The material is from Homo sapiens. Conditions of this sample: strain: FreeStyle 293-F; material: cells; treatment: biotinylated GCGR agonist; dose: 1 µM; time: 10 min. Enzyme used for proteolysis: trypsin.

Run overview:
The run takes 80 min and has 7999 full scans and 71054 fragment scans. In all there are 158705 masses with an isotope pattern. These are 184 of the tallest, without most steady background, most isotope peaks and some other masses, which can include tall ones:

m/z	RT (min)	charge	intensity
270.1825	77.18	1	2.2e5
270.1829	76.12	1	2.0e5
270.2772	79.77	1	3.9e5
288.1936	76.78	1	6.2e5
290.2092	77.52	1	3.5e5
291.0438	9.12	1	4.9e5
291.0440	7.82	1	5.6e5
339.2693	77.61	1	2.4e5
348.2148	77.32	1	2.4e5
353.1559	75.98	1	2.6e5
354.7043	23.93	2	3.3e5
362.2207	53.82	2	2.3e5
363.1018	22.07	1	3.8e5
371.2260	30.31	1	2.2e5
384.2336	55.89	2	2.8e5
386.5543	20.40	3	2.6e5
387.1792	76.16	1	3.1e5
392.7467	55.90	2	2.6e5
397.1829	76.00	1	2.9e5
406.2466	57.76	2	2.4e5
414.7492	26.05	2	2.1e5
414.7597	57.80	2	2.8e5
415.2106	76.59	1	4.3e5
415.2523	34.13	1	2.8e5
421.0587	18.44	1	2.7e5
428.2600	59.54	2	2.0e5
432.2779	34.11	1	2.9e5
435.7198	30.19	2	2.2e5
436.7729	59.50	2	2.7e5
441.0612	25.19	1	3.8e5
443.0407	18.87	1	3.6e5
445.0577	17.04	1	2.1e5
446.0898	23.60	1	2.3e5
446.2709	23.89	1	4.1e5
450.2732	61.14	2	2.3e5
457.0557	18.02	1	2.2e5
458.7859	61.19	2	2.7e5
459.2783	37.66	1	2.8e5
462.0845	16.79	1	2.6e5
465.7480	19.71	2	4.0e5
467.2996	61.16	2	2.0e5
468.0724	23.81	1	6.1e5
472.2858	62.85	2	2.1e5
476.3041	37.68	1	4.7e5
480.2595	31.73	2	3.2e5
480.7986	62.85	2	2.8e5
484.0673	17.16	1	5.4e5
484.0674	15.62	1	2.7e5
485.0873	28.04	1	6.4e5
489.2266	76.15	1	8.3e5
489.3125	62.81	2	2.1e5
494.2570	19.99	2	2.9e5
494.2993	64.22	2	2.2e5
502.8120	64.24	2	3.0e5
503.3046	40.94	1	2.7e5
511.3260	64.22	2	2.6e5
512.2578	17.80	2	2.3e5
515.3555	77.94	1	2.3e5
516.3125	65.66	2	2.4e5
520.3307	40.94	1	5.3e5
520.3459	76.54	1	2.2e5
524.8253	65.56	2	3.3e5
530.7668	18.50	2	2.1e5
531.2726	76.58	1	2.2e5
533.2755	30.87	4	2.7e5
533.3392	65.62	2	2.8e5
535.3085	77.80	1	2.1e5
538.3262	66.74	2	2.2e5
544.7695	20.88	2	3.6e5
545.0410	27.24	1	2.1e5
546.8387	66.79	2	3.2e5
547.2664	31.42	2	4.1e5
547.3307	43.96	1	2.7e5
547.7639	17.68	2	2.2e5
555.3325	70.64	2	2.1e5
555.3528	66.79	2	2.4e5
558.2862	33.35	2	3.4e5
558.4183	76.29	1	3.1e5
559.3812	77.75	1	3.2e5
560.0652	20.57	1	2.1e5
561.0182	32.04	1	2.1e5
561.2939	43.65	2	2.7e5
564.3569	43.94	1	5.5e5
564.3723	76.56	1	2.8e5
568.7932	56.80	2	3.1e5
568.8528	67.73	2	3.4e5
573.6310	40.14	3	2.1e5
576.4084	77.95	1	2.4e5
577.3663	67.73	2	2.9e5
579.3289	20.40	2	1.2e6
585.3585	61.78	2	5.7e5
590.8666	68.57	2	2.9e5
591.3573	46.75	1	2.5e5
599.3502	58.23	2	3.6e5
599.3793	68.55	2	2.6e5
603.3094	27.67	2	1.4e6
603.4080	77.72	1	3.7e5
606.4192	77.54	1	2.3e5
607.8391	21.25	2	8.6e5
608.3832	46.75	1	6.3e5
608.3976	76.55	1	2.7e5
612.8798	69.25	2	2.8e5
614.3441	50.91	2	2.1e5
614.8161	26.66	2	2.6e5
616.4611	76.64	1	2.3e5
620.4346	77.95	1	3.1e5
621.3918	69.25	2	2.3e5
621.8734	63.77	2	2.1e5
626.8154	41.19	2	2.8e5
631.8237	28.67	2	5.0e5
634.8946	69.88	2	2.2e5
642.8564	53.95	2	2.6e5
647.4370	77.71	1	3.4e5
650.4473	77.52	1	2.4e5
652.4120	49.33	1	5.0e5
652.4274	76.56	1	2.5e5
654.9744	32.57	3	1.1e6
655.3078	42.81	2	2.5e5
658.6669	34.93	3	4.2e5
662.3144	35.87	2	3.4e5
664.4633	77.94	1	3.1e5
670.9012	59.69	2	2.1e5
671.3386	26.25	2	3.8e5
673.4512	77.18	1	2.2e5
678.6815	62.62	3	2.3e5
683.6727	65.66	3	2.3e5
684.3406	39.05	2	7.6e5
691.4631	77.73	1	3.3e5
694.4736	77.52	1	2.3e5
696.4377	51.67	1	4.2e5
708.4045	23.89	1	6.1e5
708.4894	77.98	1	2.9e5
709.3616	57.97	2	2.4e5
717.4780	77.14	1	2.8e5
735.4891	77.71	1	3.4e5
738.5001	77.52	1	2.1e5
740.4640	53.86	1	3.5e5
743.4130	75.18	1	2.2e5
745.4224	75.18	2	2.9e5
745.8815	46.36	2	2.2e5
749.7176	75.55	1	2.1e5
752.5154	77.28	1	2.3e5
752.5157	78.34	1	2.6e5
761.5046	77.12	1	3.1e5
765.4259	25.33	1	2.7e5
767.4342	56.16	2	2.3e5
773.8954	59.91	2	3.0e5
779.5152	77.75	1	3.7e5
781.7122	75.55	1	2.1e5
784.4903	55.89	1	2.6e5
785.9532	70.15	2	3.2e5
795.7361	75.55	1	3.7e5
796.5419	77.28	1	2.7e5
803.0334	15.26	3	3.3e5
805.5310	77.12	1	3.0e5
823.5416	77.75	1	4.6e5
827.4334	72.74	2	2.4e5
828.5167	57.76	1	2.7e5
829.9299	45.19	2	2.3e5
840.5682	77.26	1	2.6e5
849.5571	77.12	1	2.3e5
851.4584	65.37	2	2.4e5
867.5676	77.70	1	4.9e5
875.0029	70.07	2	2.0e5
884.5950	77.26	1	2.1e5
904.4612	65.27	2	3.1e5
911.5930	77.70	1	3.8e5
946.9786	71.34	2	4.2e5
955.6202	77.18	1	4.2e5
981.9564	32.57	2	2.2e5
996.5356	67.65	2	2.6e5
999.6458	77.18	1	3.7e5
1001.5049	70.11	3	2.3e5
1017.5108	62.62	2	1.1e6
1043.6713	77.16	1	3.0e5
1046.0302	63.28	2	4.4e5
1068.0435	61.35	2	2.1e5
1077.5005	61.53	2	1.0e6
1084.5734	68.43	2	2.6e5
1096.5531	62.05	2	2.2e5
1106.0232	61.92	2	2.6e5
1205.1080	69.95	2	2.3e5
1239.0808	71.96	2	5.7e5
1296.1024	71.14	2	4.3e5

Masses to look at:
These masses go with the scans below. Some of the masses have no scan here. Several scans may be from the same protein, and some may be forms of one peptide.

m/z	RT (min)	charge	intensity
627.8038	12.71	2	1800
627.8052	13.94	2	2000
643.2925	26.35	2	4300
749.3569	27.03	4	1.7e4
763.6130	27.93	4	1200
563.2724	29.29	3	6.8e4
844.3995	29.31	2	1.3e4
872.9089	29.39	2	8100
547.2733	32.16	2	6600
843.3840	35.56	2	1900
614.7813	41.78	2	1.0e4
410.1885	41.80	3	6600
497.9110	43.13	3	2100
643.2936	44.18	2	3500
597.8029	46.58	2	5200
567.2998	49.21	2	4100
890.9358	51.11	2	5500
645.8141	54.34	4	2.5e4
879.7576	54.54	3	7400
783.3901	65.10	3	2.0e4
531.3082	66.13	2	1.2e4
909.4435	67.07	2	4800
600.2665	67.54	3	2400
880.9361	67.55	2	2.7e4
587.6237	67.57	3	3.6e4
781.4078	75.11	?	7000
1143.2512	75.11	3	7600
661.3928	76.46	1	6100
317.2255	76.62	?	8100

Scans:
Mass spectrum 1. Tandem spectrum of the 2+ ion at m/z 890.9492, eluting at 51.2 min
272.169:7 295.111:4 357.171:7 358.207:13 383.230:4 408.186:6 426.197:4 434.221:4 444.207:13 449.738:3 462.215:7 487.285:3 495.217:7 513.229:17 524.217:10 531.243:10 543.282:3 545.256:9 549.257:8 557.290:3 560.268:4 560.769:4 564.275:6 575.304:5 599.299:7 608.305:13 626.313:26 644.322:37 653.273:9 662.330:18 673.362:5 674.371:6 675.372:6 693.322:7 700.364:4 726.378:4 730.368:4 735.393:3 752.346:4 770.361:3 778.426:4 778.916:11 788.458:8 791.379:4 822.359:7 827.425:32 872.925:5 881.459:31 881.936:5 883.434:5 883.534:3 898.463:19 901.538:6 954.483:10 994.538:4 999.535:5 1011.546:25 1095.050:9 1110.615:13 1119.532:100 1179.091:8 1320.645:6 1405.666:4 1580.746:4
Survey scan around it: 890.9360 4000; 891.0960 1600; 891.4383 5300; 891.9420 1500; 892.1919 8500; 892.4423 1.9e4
Peptide call: FM[Oxidation]QTFVLAPEGSVPNK
P(correct): 99%
Protein: Ras GTPase-activating protein-binding protein 2 (G3BP2, Q9UN86)
Interpreted peaks: 827.425 y8, 1011.546 y10, 898.463 y9, 1110.615 y11, 358.207 y3, 954.483 b8, 524.217 b4, 653.273 b5-H2O, 881.936 precursor-H2O^2+, 883.434 b7, 295.111 b2, 730.368 y7, 1405.666 b13-H2O, 752.346 b6-H2O, 449.738 y9^2+, 770.361 b6, 735.393 y14-NH3^2+
Probably co-isolated: TVSSSSLPSLEEYEPR [z=2] - 564.275 y4, 693.322 y5, 822.359 y6, 1119.532 y9, 1580.746 y14

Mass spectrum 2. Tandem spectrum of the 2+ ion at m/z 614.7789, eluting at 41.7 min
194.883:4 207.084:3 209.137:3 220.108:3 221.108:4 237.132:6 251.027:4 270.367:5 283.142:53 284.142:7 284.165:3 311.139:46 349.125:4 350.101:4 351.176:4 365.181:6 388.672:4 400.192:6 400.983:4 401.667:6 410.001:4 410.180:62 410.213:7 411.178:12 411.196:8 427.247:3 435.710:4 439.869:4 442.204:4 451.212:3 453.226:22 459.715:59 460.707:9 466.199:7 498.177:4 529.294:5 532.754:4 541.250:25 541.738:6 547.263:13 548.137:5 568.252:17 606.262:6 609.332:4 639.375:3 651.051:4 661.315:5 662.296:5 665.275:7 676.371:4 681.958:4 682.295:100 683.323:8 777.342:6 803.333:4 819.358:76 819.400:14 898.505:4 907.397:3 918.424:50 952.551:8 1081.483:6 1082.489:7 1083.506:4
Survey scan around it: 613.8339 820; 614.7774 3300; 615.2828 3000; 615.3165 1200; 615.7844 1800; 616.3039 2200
Peptide call: FYVHNDMFR
P(correct): 99%
Protein: Ras GTPase-activating protein-binding protein 2 (G3BP2, Q9UN86)
Interpreted peaks: 682.295 y5, 819.358 y6, 410.180 y6^2+, 459.715 y7^2+, 283.142 a2, 918.424 y7, 311.139 b2, 541.250 y8^2+, 453.226 y3, 568.252 y4, 547.263 b4, 410.213 b3, 665.275 y5-NH3, 1082.489 y8 13C, 401.667 y6-NH3^2+, 606.262 precursor-NH3^2+, 237.132 internal VH, 1081.483 y8, 661.315 b5, 351.176 internal VHN, 498.177 internal HNDM, 388.672 b6^2+, 209.137 internal VH-CO

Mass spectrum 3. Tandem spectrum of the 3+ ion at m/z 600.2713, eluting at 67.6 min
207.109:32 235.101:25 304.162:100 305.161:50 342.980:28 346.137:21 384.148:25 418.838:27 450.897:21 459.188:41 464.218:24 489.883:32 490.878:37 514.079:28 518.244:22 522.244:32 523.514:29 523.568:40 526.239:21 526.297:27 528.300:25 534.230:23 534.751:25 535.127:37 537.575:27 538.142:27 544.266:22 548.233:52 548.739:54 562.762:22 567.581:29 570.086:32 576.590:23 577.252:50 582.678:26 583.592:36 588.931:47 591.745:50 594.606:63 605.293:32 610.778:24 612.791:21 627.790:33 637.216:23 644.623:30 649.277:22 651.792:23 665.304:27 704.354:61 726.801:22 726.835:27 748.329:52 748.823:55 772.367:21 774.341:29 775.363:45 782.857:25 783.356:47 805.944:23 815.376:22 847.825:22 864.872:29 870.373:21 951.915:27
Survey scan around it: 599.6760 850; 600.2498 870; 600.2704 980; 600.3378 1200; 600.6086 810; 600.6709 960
Peptide call: unidentified

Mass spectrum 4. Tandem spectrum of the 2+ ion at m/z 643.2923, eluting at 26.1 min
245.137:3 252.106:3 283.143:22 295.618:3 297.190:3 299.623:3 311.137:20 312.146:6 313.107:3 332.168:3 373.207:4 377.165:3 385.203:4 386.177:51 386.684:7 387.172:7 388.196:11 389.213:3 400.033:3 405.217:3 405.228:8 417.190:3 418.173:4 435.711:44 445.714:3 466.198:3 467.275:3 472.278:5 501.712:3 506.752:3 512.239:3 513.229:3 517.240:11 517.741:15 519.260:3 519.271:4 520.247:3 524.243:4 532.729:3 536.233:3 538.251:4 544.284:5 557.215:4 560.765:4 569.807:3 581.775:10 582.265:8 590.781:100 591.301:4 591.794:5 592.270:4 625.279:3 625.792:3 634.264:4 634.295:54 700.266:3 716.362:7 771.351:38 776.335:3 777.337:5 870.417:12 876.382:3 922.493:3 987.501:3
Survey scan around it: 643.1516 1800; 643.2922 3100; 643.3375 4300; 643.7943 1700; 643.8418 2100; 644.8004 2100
Peptide call: FYVHNDM[Carbamidomethyl]FR
P(correct): 30%
Protein: Ras GTPase-activating protein-binding protein 2 (G3BP2, Q9UN86), if the peptide is right
Interpreted peaks: 634.295 precursor-H2O^2+, 283.143 a2, 311.137 b2, 625.279 y4, 876.382 y6, 776.335 b6

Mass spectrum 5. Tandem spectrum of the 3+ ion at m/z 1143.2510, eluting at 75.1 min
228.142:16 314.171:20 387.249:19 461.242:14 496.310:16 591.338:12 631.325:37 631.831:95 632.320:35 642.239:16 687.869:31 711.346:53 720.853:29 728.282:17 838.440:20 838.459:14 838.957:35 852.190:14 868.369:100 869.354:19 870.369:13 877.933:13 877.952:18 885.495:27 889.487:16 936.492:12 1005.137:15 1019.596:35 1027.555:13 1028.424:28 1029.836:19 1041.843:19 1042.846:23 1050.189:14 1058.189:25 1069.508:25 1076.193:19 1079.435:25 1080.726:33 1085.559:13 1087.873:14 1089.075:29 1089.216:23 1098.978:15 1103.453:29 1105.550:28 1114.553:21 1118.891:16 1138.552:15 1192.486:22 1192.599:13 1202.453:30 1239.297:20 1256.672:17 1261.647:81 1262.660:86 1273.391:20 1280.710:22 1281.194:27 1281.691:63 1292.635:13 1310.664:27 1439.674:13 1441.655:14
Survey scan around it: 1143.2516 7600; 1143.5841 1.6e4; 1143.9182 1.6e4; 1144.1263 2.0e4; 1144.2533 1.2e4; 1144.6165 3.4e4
Peptide call: FC[Carbamidomethyl]DAFNIPLITFVDVPGFLPGTAQEYGGIIR
P(correct): 60%
Protein: Propionyl-CoA carboxylase beta chain, mitochondrial (PCCB, P05166), if the peptide is right
Interpreted peaks: 868.369 b7, 1262.660 y12 13C, 1261.647 y12, 631.325 y12^2+, 687.869 y13^2+, 1280.710 y24^2+, 838.440 y16^2+, 1292.635 b11, 936.492 y18-H2O^2+

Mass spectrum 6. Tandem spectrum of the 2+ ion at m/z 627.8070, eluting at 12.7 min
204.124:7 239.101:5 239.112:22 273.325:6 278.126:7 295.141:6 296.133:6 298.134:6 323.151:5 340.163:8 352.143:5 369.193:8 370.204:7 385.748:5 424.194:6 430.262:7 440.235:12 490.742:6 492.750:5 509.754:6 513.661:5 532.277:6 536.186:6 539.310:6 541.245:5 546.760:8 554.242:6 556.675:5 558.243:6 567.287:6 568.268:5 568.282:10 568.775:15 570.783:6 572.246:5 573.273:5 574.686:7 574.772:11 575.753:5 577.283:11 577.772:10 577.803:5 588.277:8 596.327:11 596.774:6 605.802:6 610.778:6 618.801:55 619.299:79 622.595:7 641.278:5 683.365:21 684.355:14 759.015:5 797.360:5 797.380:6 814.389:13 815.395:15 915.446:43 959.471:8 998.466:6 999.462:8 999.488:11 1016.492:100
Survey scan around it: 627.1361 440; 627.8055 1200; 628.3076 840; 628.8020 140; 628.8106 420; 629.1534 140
Peptide call: THTTMSGVAH[Carbamidomethyl]R
P(correct): 75%
Protein: Propionyl-CoA carboxylase beta chain, mitochondrial (PCCB, P05166), if the peptide is right
Interpreted peaks: 1016.492 y9, 619.299 precursor-NH3^2+, 618.801 precursor-H2O^2+, 915.446 y8, 239.112 b2, 683.365 y6, 568.775 y10-NH3^2+, 814.389 y7, 440.235 y3, 577.283 y10^2+, 596.327 y5, 999.462 y9-NH3, 369.193 y2, 340.163 b3, 797.380 y7-NH3, 554.242 b5-H2O, 998.466 y9-H2O, 539.310 y4, 572.246 b5, 641.278 b6-H2O, 797.360 b8-H2O, 568.268 y10-H2O^2+

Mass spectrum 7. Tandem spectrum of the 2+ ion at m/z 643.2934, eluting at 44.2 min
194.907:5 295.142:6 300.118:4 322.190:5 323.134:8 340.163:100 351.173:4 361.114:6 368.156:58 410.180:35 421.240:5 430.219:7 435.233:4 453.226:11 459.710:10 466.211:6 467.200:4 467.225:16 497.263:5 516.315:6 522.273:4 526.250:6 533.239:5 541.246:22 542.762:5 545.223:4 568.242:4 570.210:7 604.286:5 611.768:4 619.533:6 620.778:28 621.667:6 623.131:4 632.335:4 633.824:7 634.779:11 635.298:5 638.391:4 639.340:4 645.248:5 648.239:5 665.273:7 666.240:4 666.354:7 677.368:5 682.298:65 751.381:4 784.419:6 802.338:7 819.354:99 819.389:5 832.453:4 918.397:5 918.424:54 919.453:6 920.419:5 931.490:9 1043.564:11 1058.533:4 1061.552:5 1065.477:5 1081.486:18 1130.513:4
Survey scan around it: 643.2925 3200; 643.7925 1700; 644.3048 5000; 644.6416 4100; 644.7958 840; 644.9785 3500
Compared with scan 2, the neutral mass is about 57.03 Da heavier. Recurring here: that scan's y3, y5, y6, y6^2+, y7, y7^2+, y8 and y8^2+. Shifted by that mass: that scan's b4 to 604.286.
Peptide call: [Carbamidomethyl]-FYVHNDMFR
P(correct): 90%
Protein: Ras GTPase-activating protein-binding protein 2 (G3BP2, Q9UN86)
Interpreted peaks: 340.163 a2, 819.354 y6, 682.298 y5, 368.156 b2, 918.424 y7, 410.180 y6^2+, 541.246 y8^2+, 1081.486 y8, 467.225 b3, 453.226 y3, 634.779 precursor-NH3^2+, 459.710 y7^2+, 802.338 y6-NH3, 665.273 y5-NH3, 361.114 internal NDM, 322.190 y2, 604.286 b4

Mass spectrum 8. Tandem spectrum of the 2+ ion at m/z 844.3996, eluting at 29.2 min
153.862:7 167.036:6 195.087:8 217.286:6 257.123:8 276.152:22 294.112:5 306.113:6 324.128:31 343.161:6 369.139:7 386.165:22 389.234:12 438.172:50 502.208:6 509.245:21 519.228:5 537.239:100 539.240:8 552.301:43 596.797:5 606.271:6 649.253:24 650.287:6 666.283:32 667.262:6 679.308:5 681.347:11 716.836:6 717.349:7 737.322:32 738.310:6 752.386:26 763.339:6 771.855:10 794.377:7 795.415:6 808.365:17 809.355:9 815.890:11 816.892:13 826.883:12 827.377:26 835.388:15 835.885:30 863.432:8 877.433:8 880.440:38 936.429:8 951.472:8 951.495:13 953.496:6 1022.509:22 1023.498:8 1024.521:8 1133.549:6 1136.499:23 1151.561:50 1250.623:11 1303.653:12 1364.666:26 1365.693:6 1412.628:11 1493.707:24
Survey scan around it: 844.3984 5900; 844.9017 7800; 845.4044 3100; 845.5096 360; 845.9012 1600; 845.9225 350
Peptide call: GHENVEAAQAEYIEK
P(correct): 99%
Protein: Propionyl-CoA carboxylase beta chain, mitochondrial (PCCB, P05166)
Interpreted peaks: 537.239 b5, 1151.561 y10, 438.172 b4, 552.301 y4, 880.440 y7, 666.283 b6, 737.322 b7, 324.128 b3, 835.885 precursor-NH3^2+, 752.386 y6, 1364.666 y12, 649.253 b6-NH3, 1493.707 y13, 1136.499 b11, 1022.509 y9, 276.152 y2, 509.245 a5, 808.365 b8, 835.388 precursor-H2O^2+, 389.234 y3, 1250.623 y11, 681.347 y5, 1412.628 b13, 815.890 y14^2+, 951.472 y8, 195.087 b2, 936.429 b9, 650.287 b12^2+, 343.161 internal ENV, 1133.549 y10-H2O, 519.228 b5-H2O

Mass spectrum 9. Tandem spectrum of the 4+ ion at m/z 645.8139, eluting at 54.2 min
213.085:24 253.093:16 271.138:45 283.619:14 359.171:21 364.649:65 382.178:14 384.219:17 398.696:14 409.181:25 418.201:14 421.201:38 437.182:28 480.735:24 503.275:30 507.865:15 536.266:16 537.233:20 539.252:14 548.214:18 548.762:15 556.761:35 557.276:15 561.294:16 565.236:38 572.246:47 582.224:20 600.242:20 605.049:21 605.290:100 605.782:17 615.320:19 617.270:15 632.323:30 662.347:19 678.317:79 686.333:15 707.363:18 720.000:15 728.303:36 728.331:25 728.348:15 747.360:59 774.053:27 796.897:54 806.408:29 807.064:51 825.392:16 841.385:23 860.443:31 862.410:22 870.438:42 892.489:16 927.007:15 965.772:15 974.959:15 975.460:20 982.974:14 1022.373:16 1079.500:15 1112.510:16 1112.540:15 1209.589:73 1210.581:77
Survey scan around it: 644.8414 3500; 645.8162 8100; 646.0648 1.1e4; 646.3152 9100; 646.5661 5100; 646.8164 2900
Peptide call: YPDSHQLFVGNLPHDIDENELK
P(correct): 99%
Protein: Ras GTPase-activating protein-binding protein 2 (G3BP2, Q9UN86)
Interpreted peaks: 605.290 y10^2+, 678.317 internal PDSHQL, 1209.589 y10, 364.649 b6^2+, 747.360 y6, 796.897 y14^2+, 572.246 a5, 271.138 internal VGN, 870.438 y15^2+, 565.236 internal PDSHQ, 421.201 b7^2+, 728.303 b6, 556.761 y9^2+, 860.443 y7, 503.275 y4, 632.323 y5, 806.408 y21^3+, 774.053 y20^3+, 213.085 internal PD, 841.385 b7, 605.049 y21^4+, 582.224 b5-H2O, 975.460 y8, 600.242 b5, 253.093 internal HD, 1112.510 y9, 686.333 b12^2+, 974.959 b17^2+

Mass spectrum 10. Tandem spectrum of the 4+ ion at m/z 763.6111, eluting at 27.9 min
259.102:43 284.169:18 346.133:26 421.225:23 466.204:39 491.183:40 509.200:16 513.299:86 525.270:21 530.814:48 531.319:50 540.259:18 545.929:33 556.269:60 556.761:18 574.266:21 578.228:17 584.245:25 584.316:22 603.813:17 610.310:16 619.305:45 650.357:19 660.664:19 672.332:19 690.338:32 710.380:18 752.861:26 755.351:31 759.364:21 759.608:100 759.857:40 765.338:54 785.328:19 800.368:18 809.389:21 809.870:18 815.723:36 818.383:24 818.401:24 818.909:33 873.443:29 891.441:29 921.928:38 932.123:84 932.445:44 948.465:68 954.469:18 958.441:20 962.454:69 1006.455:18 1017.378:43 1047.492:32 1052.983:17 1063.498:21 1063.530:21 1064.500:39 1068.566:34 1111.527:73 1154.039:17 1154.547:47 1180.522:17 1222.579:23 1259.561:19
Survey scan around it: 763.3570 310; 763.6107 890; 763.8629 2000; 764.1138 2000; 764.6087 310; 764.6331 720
Peptide call: [Carbamidomethyl]-NSSYVHGGVDASGKPQEAVYGQNDIHHK
P(correct): 70%
Protein: Ras GTPase-activating protein-binding protein 2 (G3BP2, Q9UN86), if the peptide is right
Interpreted peaks: 1111.527 y9, 962.454 b19-NH3^2+, 948.465 y8, 556.269 y9^2+, 259.102 b2, 491.183 b4-H2O, 818.909 y14^2+ 13C, 545.929 y14^3+, 1047.492 y19^2+, 873.443 y7-H2O, 891.441 y7, 346.133 b3, 818.401 y14^2+, 421.225 y3, 1222.579 y23^2+, 759.364 precursor-NH3^4+, 809.389 y14-H2O^2+, 958.441 b9, 1259.561 b24^2+, 785.328 b7-NH3, 284.169 y2, 809.870 y14-NH3^2+, 954.469 y17^2+, 1154.039 y22^2+, 509.200 b4

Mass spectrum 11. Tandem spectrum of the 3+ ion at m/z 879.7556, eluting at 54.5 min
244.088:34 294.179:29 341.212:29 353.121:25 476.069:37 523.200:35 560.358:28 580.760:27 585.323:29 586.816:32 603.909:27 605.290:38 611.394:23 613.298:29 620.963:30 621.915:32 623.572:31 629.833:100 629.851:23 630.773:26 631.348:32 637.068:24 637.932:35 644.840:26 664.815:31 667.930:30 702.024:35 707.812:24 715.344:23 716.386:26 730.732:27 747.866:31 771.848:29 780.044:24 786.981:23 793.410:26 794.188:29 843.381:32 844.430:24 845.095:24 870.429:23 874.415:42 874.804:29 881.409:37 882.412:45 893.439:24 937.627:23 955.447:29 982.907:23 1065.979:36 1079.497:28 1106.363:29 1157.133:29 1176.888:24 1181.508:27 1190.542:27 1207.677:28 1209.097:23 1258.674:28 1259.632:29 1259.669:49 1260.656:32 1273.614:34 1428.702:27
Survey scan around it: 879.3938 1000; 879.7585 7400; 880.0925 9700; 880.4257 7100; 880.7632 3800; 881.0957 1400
Peptide call: no peptide assigned

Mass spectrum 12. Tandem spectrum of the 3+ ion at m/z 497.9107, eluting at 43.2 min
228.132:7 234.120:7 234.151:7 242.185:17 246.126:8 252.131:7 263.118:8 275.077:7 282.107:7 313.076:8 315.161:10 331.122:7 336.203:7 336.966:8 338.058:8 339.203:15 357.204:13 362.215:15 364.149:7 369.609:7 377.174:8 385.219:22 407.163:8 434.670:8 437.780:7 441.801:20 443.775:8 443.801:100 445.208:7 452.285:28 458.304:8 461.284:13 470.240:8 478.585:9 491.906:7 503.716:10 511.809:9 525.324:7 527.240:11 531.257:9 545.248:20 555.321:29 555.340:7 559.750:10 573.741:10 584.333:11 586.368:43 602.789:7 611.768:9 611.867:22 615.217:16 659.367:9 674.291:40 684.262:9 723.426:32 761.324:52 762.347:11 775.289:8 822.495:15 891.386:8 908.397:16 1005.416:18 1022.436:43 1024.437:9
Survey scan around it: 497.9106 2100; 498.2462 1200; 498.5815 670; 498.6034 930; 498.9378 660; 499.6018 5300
Peptide call: [Carbamidomethyl]-VLSLNFSEC[Carbamidomethyl]HTK
P(correct): 75%
Protein: Ras GTPase-activating protein-binding protein 2 (G3BP2, Q9UN86), if the peptide is right
Interpreted peaks: 761.324 y6, 1022.436 y8, 674.291 y5, 452.285 b4-H2O, 385.219 y3, 545.248 y4, 1005.416 y8-NH3, 242.185 a2, 908.397 y7, 339.203 b3-H2O, 584.333 b5, 527.240 y4-H2O, 559.750 y9-NH3^2+, 491.906 precursor-H2O^3+, 364.149 internal FSE

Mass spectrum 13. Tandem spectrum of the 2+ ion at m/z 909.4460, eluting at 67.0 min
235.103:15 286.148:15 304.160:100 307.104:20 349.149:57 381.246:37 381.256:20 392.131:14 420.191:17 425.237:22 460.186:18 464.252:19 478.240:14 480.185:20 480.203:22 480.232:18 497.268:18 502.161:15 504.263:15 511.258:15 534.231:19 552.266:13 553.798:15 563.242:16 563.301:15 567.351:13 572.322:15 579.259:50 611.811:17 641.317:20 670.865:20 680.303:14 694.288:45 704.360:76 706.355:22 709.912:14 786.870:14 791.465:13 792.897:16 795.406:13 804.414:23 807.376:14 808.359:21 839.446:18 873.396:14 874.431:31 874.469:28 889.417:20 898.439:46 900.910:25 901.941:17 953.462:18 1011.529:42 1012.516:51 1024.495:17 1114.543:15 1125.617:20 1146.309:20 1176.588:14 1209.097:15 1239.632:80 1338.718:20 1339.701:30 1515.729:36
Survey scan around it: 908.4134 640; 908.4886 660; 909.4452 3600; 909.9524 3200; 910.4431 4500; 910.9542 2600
Peptide call: AYNMVDIIH[Carbamidomethyl]SVVDER
P(correct): 90%
Protein: Propionyl-CoA carboxylase beta chain, mitochondrial (PCCB, P05166)
Interpreted peaks: 304.160 y2, 1239.632 y10, 704.360 y6, 349.149 b3, 579.259 b5, 898.439 y7, 694.288 b6, 1011.529 y8, 480.185 b4, 1338.718 y11, 460.186 internal NMVD, 497.268 y8-H2O^2+, 611.811 y10-NH3^2+, 1114.543 b9, 235.103 b2, 286.148 y2-H2O, 553.798 y9-H2O^2+, 807.376 b7

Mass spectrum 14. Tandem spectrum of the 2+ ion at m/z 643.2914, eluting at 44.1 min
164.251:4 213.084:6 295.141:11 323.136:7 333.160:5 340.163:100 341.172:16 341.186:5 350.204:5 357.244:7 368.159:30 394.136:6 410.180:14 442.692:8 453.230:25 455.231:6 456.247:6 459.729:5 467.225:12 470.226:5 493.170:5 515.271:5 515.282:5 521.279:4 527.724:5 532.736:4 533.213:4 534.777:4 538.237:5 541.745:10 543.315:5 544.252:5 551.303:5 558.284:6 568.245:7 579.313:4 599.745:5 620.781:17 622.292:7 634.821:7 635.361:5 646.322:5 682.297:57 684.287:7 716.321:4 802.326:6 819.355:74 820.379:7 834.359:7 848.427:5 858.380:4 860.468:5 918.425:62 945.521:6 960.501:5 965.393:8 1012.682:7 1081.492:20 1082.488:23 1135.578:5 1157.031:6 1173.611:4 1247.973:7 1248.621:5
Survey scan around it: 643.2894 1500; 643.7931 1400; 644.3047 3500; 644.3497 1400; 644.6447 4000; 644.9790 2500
The same precursor as scan 7 and at about the same time. Shared peaks include scan 7's b2, b3, y3, y5, y6, y6^2+, y7 and y8.
Peptide call: [Carbamidomethyl]-FYVHNDMFR
P(correct): 90%
Protein: Ras GTPase-activating protein-binding protein 2 (G3BP2, Q9UN86)
Interpreted peaks: 340.163 a2, 819.355 y6, 918.425 y7, 682.297 y5, 368.159 b2, 453.230 y3, 1082.488 y8 13C, 1081.492 y8, 410.180 y6^2+, 467.225 b3, 568.245 y4, 802.326 y6-NH3, 532.736 y8-NH3^2+

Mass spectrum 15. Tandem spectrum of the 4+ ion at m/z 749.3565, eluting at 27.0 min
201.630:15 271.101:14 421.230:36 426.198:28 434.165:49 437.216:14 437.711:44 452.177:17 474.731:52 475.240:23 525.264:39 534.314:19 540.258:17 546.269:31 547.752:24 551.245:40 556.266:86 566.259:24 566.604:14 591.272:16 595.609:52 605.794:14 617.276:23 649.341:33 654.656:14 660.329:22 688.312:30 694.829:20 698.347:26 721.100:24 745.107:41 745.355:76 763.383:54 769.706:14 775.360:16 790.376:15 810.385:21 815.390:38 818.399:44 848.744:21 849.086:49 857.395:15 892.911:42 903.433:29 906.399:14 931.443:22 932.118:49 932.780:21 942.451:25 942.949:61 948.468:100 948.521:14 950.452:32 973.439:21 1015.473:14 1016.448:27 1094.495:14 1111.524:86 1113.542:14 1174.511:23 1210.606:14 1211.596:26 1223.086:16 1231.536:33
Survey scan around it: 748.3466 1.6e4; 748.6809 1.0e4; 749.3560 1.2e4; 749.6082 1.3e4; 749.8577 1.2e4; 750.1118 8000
Peptide call: NSSYVHGGVDASGKPQEAVYGQNDIHHK
P(correct): 99%
Protein: Ras GTPase-activating protein-binding protein 2 (G3BP2, Q9UN86)
Interpreted peaks: 948.468 y8, 1111.524 y9, 556.266 y9^2+, 745.355 precursor-NH3^4+ 13C, 763.383 y6, 474.731 y8^2+, 595.609 b18^3+, 434.165 b4-H2O, 437.711 y7-NH3^2+, 818.399 y14^2+, 892.911 b18^2+, 745.107 precursor-NH3^4+, 551.245 b5, 525.264 internal PQEAV, 815.390 y23^3+, 421.230 y3, 1231.536 b13, 649.341 y5, 688.312 b6, 426.198 internal PQEA, 1016.448 b10, 942.451 b19^2+, 547.752 y9-NH3^2+, 1174.511 b12, 660.329 y18^3+, 931.443 y8-NH3, 534.314 y4, 452.177 b4, 857.395 b17^2+, 437.216 y7-H2O^2+, 605.794 y10^2+, 769.706 y22^3+, 1210.606 y10, 1094.495 y9-NH3, 1015.473 b20-NH3^2+, 271.101 b3-H2O

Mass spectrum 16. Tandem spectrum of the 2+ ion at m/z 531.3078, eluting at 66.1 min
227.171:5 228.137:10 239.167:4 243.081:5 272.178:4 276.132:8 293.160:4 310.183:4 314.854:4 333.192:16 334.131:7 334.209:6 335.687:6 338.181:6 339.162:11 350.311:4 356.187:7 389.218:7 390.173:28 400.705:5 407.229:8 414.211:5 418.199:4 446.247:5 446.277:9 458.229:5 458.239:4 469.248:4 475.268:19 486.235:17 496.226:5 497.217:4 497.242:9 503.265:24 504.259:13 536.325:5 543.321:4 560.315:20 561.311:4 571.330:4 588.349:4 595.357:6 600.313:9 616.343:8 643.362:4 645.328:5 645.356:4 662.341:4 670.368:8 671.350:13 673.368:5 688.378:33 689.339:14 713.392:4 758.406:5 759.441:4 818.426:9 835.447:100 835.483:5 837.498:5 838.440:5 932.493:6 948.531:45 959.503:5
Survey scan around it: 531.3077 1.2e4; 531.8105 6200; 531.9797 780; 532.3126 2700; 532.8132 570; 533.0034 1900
Peptide call: LLFQNLWK
P(correct): 90%
Interpreted peaks: 835.447 y6, 948.531 y7, 688.378 y5, 503.265 internal LFQN, 560.315 y4, 333.192 y2, 671.350 y5-NH3, 446.277 y3, 818.426 y6-NH3, 616.343 b5, 389.218 internal LFQ, 414.211 internal NLW, 588.349 a5

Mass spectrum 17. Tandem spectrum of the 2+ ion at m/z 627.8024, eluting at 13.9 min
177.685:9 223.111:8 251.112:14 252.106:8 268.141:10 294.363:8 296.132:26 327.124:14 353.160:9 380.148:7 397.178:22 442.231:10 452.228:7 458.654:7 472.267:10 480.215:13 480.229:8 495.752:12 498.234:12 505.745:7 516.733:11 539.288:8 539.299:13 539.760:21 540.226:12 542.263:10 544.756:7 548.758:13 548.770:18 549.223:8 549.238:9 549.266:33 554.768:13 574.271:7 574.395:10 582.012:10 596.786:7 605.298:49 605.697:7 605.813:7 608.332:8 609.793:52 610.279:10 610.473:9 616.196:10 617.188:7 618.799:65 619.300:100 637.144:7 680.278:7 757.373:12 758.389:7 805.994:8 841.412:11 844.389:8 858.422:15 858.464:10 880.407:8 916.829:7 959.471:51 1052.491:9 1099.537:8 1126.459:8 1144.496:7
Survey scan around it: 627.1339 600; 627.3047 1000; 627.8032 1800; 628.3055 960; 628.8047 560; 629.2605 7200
Peptide call: [Carbamidomethyl]-THTTMSGVAHR
P(correct): 70%
Close rivals: TH[Carbamidomethyl]TTMSGVAHR (prob. 10%)
The site of the modification is ambiguous.
Protein: Propionyl-CoA carboxylase beta chain, mitochondrial (PCCB, P05166), if the peptide is right
Interpreted peaks (best match): 619.300 precursor-NH3^2+, 618.799 precursor-H2O^2+, 959.471 y9, 296.132 b2, 397.178 b3, 539.760 y10-H2O^2+, 548.770 y10^2+, 858.422 y8, 480.215 b4-H2O, 539.299 y5, 498.234 b4, 757.373 y7, 841.412 y8-NH3, 268.141 a2, 608.332 y6-H2O

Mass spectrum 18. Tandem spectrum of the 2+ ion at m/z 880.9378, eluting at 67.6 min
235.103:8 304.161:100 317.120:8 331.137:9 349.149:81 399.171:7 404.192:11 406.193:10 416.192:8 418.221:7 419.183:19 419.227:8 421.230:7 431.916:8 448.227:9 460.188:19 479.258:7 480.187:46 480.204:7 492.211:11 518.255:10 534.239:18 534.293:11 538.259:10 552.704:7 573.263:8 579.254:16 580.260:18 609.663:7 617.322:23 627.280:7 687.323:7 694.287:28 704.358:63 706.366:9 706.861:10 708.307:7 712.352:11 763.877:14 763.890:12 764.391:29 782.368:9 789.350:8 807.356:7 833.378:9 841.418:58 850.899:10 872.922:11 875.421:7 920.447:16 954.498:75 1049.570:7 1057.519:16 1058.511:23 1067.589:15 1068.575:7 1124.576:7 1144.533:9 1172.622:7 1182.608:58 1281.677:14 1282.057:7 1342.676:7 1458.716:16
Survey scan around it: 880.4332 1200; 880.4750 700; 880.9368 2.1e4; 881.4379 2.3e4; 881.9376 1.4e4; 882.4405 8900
Relative to scan 13, this peptide measures about 57.02 Da lighter. Shared peaks include that scan's b2, b3, b4, b5, b6, y2 and y6. Shifted by that mass: scan 13's b9 to 1057.519, y7 to 841.418, y8 to 954.498, y10 to 1182.608, y11 to 1281.677.
Peptide call: AYNMVDIIHSVVDER
P(correct): 99%
Protein: Propionyl-CoA carboxylase beta chain, mitochondrial (PCCB, P05166)
Interpreted peaks: 304.161 y2, 349.149 b3, 954.498 y8, 704.358 y6, 841.418 y7, 1182.608 y10, 480.187 b4, 694.287 b6, 617.322 y5, 419.183 y3, 579.254 b5, 920.447 b8, 1057.519 b9, 1067.589 y9, 1281.677 y11, 763.890 y13^2+, 534.293 y9^2+, 706.861 y12^2+, 518.255 y4, 1144.533 b10, 331.137 b3-H2O, 235.103 b2, 789.350 b7-H2O, 1049.570 y9-H2O, 807.356 b7, 479.258 internal DIIH, 1342.676 b12, 687.323 y6-NH3

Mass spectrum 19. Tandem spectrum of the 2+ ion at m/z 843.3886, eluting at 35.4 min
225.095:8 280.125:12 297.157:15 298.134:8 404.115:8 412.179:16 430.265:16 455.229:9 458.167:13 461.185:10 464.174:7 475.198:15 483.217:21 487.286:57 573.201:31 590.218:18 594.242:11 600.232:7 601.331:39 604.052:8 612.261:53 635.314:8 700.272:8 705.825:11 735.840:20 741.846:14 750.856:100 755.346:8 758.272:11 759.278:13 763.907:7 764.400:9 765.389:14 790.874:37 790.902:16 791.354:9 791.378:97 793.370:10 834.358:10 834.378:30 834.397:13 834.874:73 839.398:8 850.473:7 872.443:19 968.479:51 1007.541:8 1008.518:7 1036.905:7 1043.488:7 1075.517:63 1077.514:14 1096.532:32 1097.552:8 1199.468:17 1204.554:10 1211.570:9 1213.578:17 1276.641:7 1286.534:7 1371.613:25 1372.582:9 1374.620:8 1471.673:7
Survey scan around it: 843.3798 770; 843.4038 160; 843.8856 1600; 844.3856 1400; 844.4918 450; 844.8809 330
Peptide call: QSVC[Carbamidomethyl]DQGFYNGPVSK
P(correct): 99%
Protein: Very long chain fatty acid elongase 6 (ELOVL6, Q9H5J4)
Interpreted peaks: 834.874 precursor-NH3^2+, 487.286 y5, 968.479 y9, 601.331 y6, 1096.532 y10, 573.201 b5-NH3, 834.378 precursor-H2O^2+, 1371.613 y12, 735.840 y13^2+, 590.218 b5, 1199.468 b10, 430.265 y4, 475.198 b4, 297.157 b3-H2O, 458.167 b4-NH3, 758.272 b7-NH3, 764.400 y7, 1211.570 y11, 700.272 b6-H2O, 298.134 b3-NH3
Probably co-isolated: GEPGAAEPSAC[Carbamidomethyl]LEAATR [z=2] - 412.179 b5, 483.217 b6, 612.261 b7, 1075.517 y10, 1204.554 y11

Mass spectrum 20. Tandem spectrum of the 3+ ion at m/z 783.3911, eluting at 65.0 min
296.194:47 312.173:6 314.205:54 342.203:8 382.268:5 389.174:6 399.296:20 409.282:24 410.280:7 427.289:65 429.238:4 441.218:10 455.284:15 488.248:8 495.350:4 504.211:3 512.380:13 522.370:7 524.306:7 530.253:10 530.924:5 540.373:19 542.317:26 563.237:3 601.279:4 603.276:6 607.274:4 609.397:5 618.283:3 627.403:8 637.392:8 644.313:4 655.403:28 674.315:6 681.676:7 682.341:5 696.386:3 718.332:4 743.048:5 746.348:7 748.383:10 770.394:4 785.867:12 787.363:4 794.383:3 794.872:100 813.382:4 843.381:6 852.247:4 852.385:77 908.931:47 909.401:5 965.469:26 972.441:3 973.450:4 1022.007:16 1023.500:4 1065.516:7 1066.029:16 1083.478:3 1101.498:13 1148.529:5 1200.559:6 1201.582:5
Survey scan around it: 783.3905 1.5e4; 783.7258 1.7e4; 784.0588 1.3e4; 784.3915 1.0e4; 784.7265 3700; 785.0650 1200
Peptide call: ISLLLDPGSFVESDM[Carbamidomethyl]FVEHR
P(correct): 30%
Close rivals: ISLLLDPGSFVESD[Carbamidomethyl]MFVEHR (prob. 5%)
The site of the modification is ambiguous.
Protein: Propionyl-CoA carboxylase beta chain, mitochondrial (PCCB, P05166), if the peptide is right
Interpreted peaks (best match): 427.289 b4, 314.205 b3, 296.194 b3-H2O, 655.403 b6, 409.282 b4-H2O, 399.296 a4, 540.373 b5, 455.284 internal LLLD, 512.380 a5, 441.218 y3, 627.403 a6, 637.392 b6-H2O, 342.203 internal LLD, 488.248 internal PGSFV, 1065.516 y18-H2O^2+, 312.173 y2, 973.450 y7-H2O 13C, 972.441 y7-H2O

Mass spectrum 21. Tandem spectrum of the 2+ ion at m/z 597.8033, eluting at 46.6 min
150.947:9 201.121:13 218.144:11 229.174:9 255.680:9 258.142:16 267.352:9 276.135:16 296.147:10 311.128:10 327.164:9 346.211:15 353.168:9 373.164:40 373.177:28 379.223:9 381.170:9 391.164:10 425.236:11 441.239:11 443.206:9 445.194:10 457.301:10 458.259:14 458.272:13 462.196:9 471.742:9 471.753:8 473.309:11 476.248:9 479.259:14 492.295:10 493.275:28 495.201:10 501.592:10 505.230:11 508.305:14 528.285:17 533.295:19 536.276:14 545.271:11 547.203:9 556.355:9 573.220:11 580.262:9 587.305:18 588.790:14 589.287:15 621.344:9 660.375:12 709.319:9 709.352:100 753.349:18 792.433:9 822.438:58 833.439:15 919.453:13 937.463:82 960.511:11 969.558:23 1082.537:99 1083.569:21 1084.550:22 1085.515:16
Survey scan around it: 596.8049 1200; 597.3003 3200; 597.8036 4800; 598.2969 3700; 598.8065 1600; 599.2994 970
Peptide call: SGIDITDFQAK
P(correct): 99%
Protein: Nuclear pore complex protein Nup153 (NUP153, P49790)
Interpreted peaks: 709.352 y6, 937.463 y8, 822.438 y7, 493.275 y4, 373.177 b4, 587.305 b6, 258.142 b3, 589.287 precursor-NH3^2+, 346.211 y3, 588.790 precursor-H2O^2+, 919.453 y8-H2O, 201.121 y2-NH3, 296.147 y5-NH3^2+, 391.164 internal DFQ, 445.194 internal DITD, 476.248 y4-NH3, 462.196 internal DFQA

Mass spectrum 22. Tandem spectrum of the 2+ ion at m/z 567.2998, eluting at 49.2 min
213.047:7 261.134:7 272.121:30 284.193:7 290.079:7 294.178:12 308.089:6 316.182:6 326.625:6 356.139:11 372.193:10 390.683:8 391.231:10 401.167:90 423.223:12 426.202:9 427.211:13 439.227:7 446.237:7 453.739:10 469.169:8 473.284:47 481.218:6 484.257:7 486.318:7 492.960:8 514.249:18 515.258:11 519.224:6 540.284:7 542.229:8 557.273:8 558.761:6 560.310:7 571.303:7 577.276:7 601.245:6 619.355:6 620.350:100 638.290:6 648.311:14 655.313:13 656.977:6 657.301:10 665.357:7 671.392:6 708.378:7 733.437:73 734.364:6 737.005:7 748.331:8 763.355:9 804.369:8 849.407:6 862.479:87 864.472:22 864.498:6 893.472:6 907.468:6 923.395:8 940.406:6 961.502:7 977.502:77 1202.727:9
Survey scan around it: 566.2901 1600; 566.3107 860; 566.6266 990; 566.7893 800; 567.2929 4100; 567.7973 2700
Peptide call: [Carbamidomethyl]-VDEIFGQLR
P(correct): 90%
Protein: H/ACA ribonucleoprotein complex subunit 1 (GAR1, Q9NY12)
Interpreted peaks: 620.350 y5, 401.167 b3, 862.479 y7, 977.502 y8, 733.437 y6, 473.284 y4, 272.121 b2, 514.249 b4, 423.223 y7-NH3^2+, 446.237 internal IFGQ

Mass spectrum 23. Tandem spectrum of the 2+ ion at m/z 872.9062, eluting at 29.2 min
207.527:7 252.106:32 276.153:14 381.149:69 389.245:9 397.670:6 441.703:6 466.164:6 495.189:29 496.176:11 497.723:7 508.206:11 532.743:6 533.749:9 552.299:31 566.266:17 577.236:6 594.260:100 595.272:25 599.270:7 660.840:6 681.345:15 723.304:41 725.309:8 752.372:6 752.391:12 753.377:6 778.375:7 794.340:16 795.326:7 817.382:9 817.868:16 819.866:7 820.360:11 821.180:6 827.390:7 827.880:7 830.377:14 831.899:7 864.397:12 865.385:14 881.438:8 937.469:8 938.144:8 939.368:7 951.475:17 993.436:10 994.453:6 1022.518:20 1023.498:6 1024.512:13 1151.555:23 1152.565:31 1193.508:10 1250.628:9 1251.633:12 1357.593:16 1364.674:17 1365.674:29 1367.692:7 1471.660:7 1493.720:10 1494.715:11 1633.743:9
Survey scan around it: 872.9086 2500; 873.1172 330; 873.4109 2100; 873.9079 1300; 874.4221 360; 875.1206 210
Compared with scan 8, the neutral mass is about 57.01 Da heavier. Recurring here: scan 8's y5, y6, y8, y9, y10, y11, y12 and y13. Shifted by that mass: scan 8's b2 to 252.106, b3 to 381.149, b4 to 495.189, b5 to 594.260, b6 to 723.304.
Peptide call: [Carbamidomethyl]-GHENVEAAQAEYIEK
P(correct): 75%
Protein: Propionyl-CoA carboxylase beta chain, mitochondrial (PCCB, P05166), if the peptide is right
Interpreted peaks: 594.260 b5, 381.149 b3, 723.304 b6, 252.106 b2, 1152.565 y10 13C, 552.299 y4, 495.189 b4, 1151.555 y10, 1022.518 y9, 566.266 a5, 1364.674 y12, 951.475 y8, 794.340 b7, 681.345 y5, 865.385 b8, 276.153 y2, 864.397 precursor-NH3^2+, 1251.633 y11 13C, 752.391 y6, 1494.715 y13 13C, 1193.508 b11, 993.436 b9, 1493.720 y13, 389.245 y3, 1250.628 y11, 397.670 b7^2+, 532.743 b10^2+, 577.236 b5-NH3

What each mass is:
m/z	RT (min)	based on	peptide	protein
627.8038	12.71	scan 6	THTTMSGVAH[Carbamidomethyl]R (uncertain)	PCCB, if the peptide is right
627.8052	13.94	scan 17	[Carbamidomethyl]-THTTMSGVAHR (uncertain)	PCCB, if the peptide is right
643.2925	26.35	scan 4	FYVHNDM[Carbamidomethyl]FR (only a guess)	G3BP2, if the peptide is right
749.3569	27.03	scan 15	NSSYVHGGVDASGKPQEAVYGQNDIHHK	G3BP2
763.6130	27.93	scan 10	[Carbamidomethyl]-NSSYVHGGVDASGKPQEAVYGQNDIHHK (uncertain)	G3BP2, if the peptide is right
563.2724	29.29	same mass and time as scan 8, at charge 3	GHENVEAAQAEYIEK	PCCB
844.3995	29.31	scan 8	GHENVEAAQAEYIEK	PCCB
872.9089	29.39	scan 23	[Carbamidomethyl]-GHENVEAAQAEYIEK (uncertain)	PCCB, if the peptide is right
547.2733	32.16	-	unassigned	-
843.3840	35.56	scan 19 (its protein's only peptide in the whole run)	QSVC[Carbamidomethyl]DQGFYNGPVSK	ELOVL6 (rests on one peptide)
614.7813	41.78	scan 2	FYVHNDMFR	G3BP2
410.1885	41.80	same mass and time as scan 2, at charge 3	FYVHNDMFR	G3BP2
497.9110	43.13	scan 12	[Carbamidomethyl]-VLSLNFSEC[Carbamidomethyl]HTK (uncertain)	G3BP2, if the peptide is right
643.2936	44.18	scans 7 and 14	[Carbamidomethyl]-FYVHNDMFR	G3BP2
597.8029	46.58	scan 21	SGIDITDFQAK	NUP153
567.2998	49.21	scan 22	[Carbamidomethyl]-VDEIFGQLR	GAR1
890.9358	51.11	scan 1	FM[Oxidation]QTFVLAPEGSVPNK	G3BP2
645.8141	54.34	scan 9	YPDSHQLFVGNLPHDIDENELK	G3BP2
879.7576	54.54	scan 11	unassigned	-
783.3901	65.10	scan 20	ISLLLDPGSFVESDM[Carbamidomethyl]FVEHR (only a guess)	PCCB, if the peptide is right
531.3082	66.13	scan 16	LLFQNLWK	-
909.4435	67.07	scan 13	AYNMVDIIH[Carbamidomethyl]SVVDER	PCCB
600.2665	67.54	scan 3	unassigned	-
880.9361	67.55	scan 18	AYNMVDIIHSVVDER	PCCB
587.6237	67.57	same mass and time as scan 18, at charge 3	AYNMVDIIHSVVDER	PCCB
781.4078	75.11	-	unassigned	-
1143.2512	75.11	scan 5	FC[Carbamidomethyl]DAFNIPLITFVDVPGFLPGTAQEYGGIIR (uncertain)	PCCB, if the peptide is right
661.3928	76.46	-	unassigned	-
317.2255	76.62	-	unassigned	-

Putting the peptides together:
- Scans 1, 2, 7, 9, 14 and 15: 4 peptides of Ras GTPase-activating protein-binding protein 2 (G3BP2, Q9UN86). These scans cover residues 37-64, 108-132 and 327-348 of its 482 residues. Scans 4, 10 and 12 may belong here too.
- Scans 8, 13 and 18: 2 peptides of Propionyl-CoA carboxylase beta chain, mitochondrial (PCCB, P05166). These scans cover residues 313-327 and 475-489 of its 539 residues. Scans 5, 6, 17, 20 and 23 may belong here too.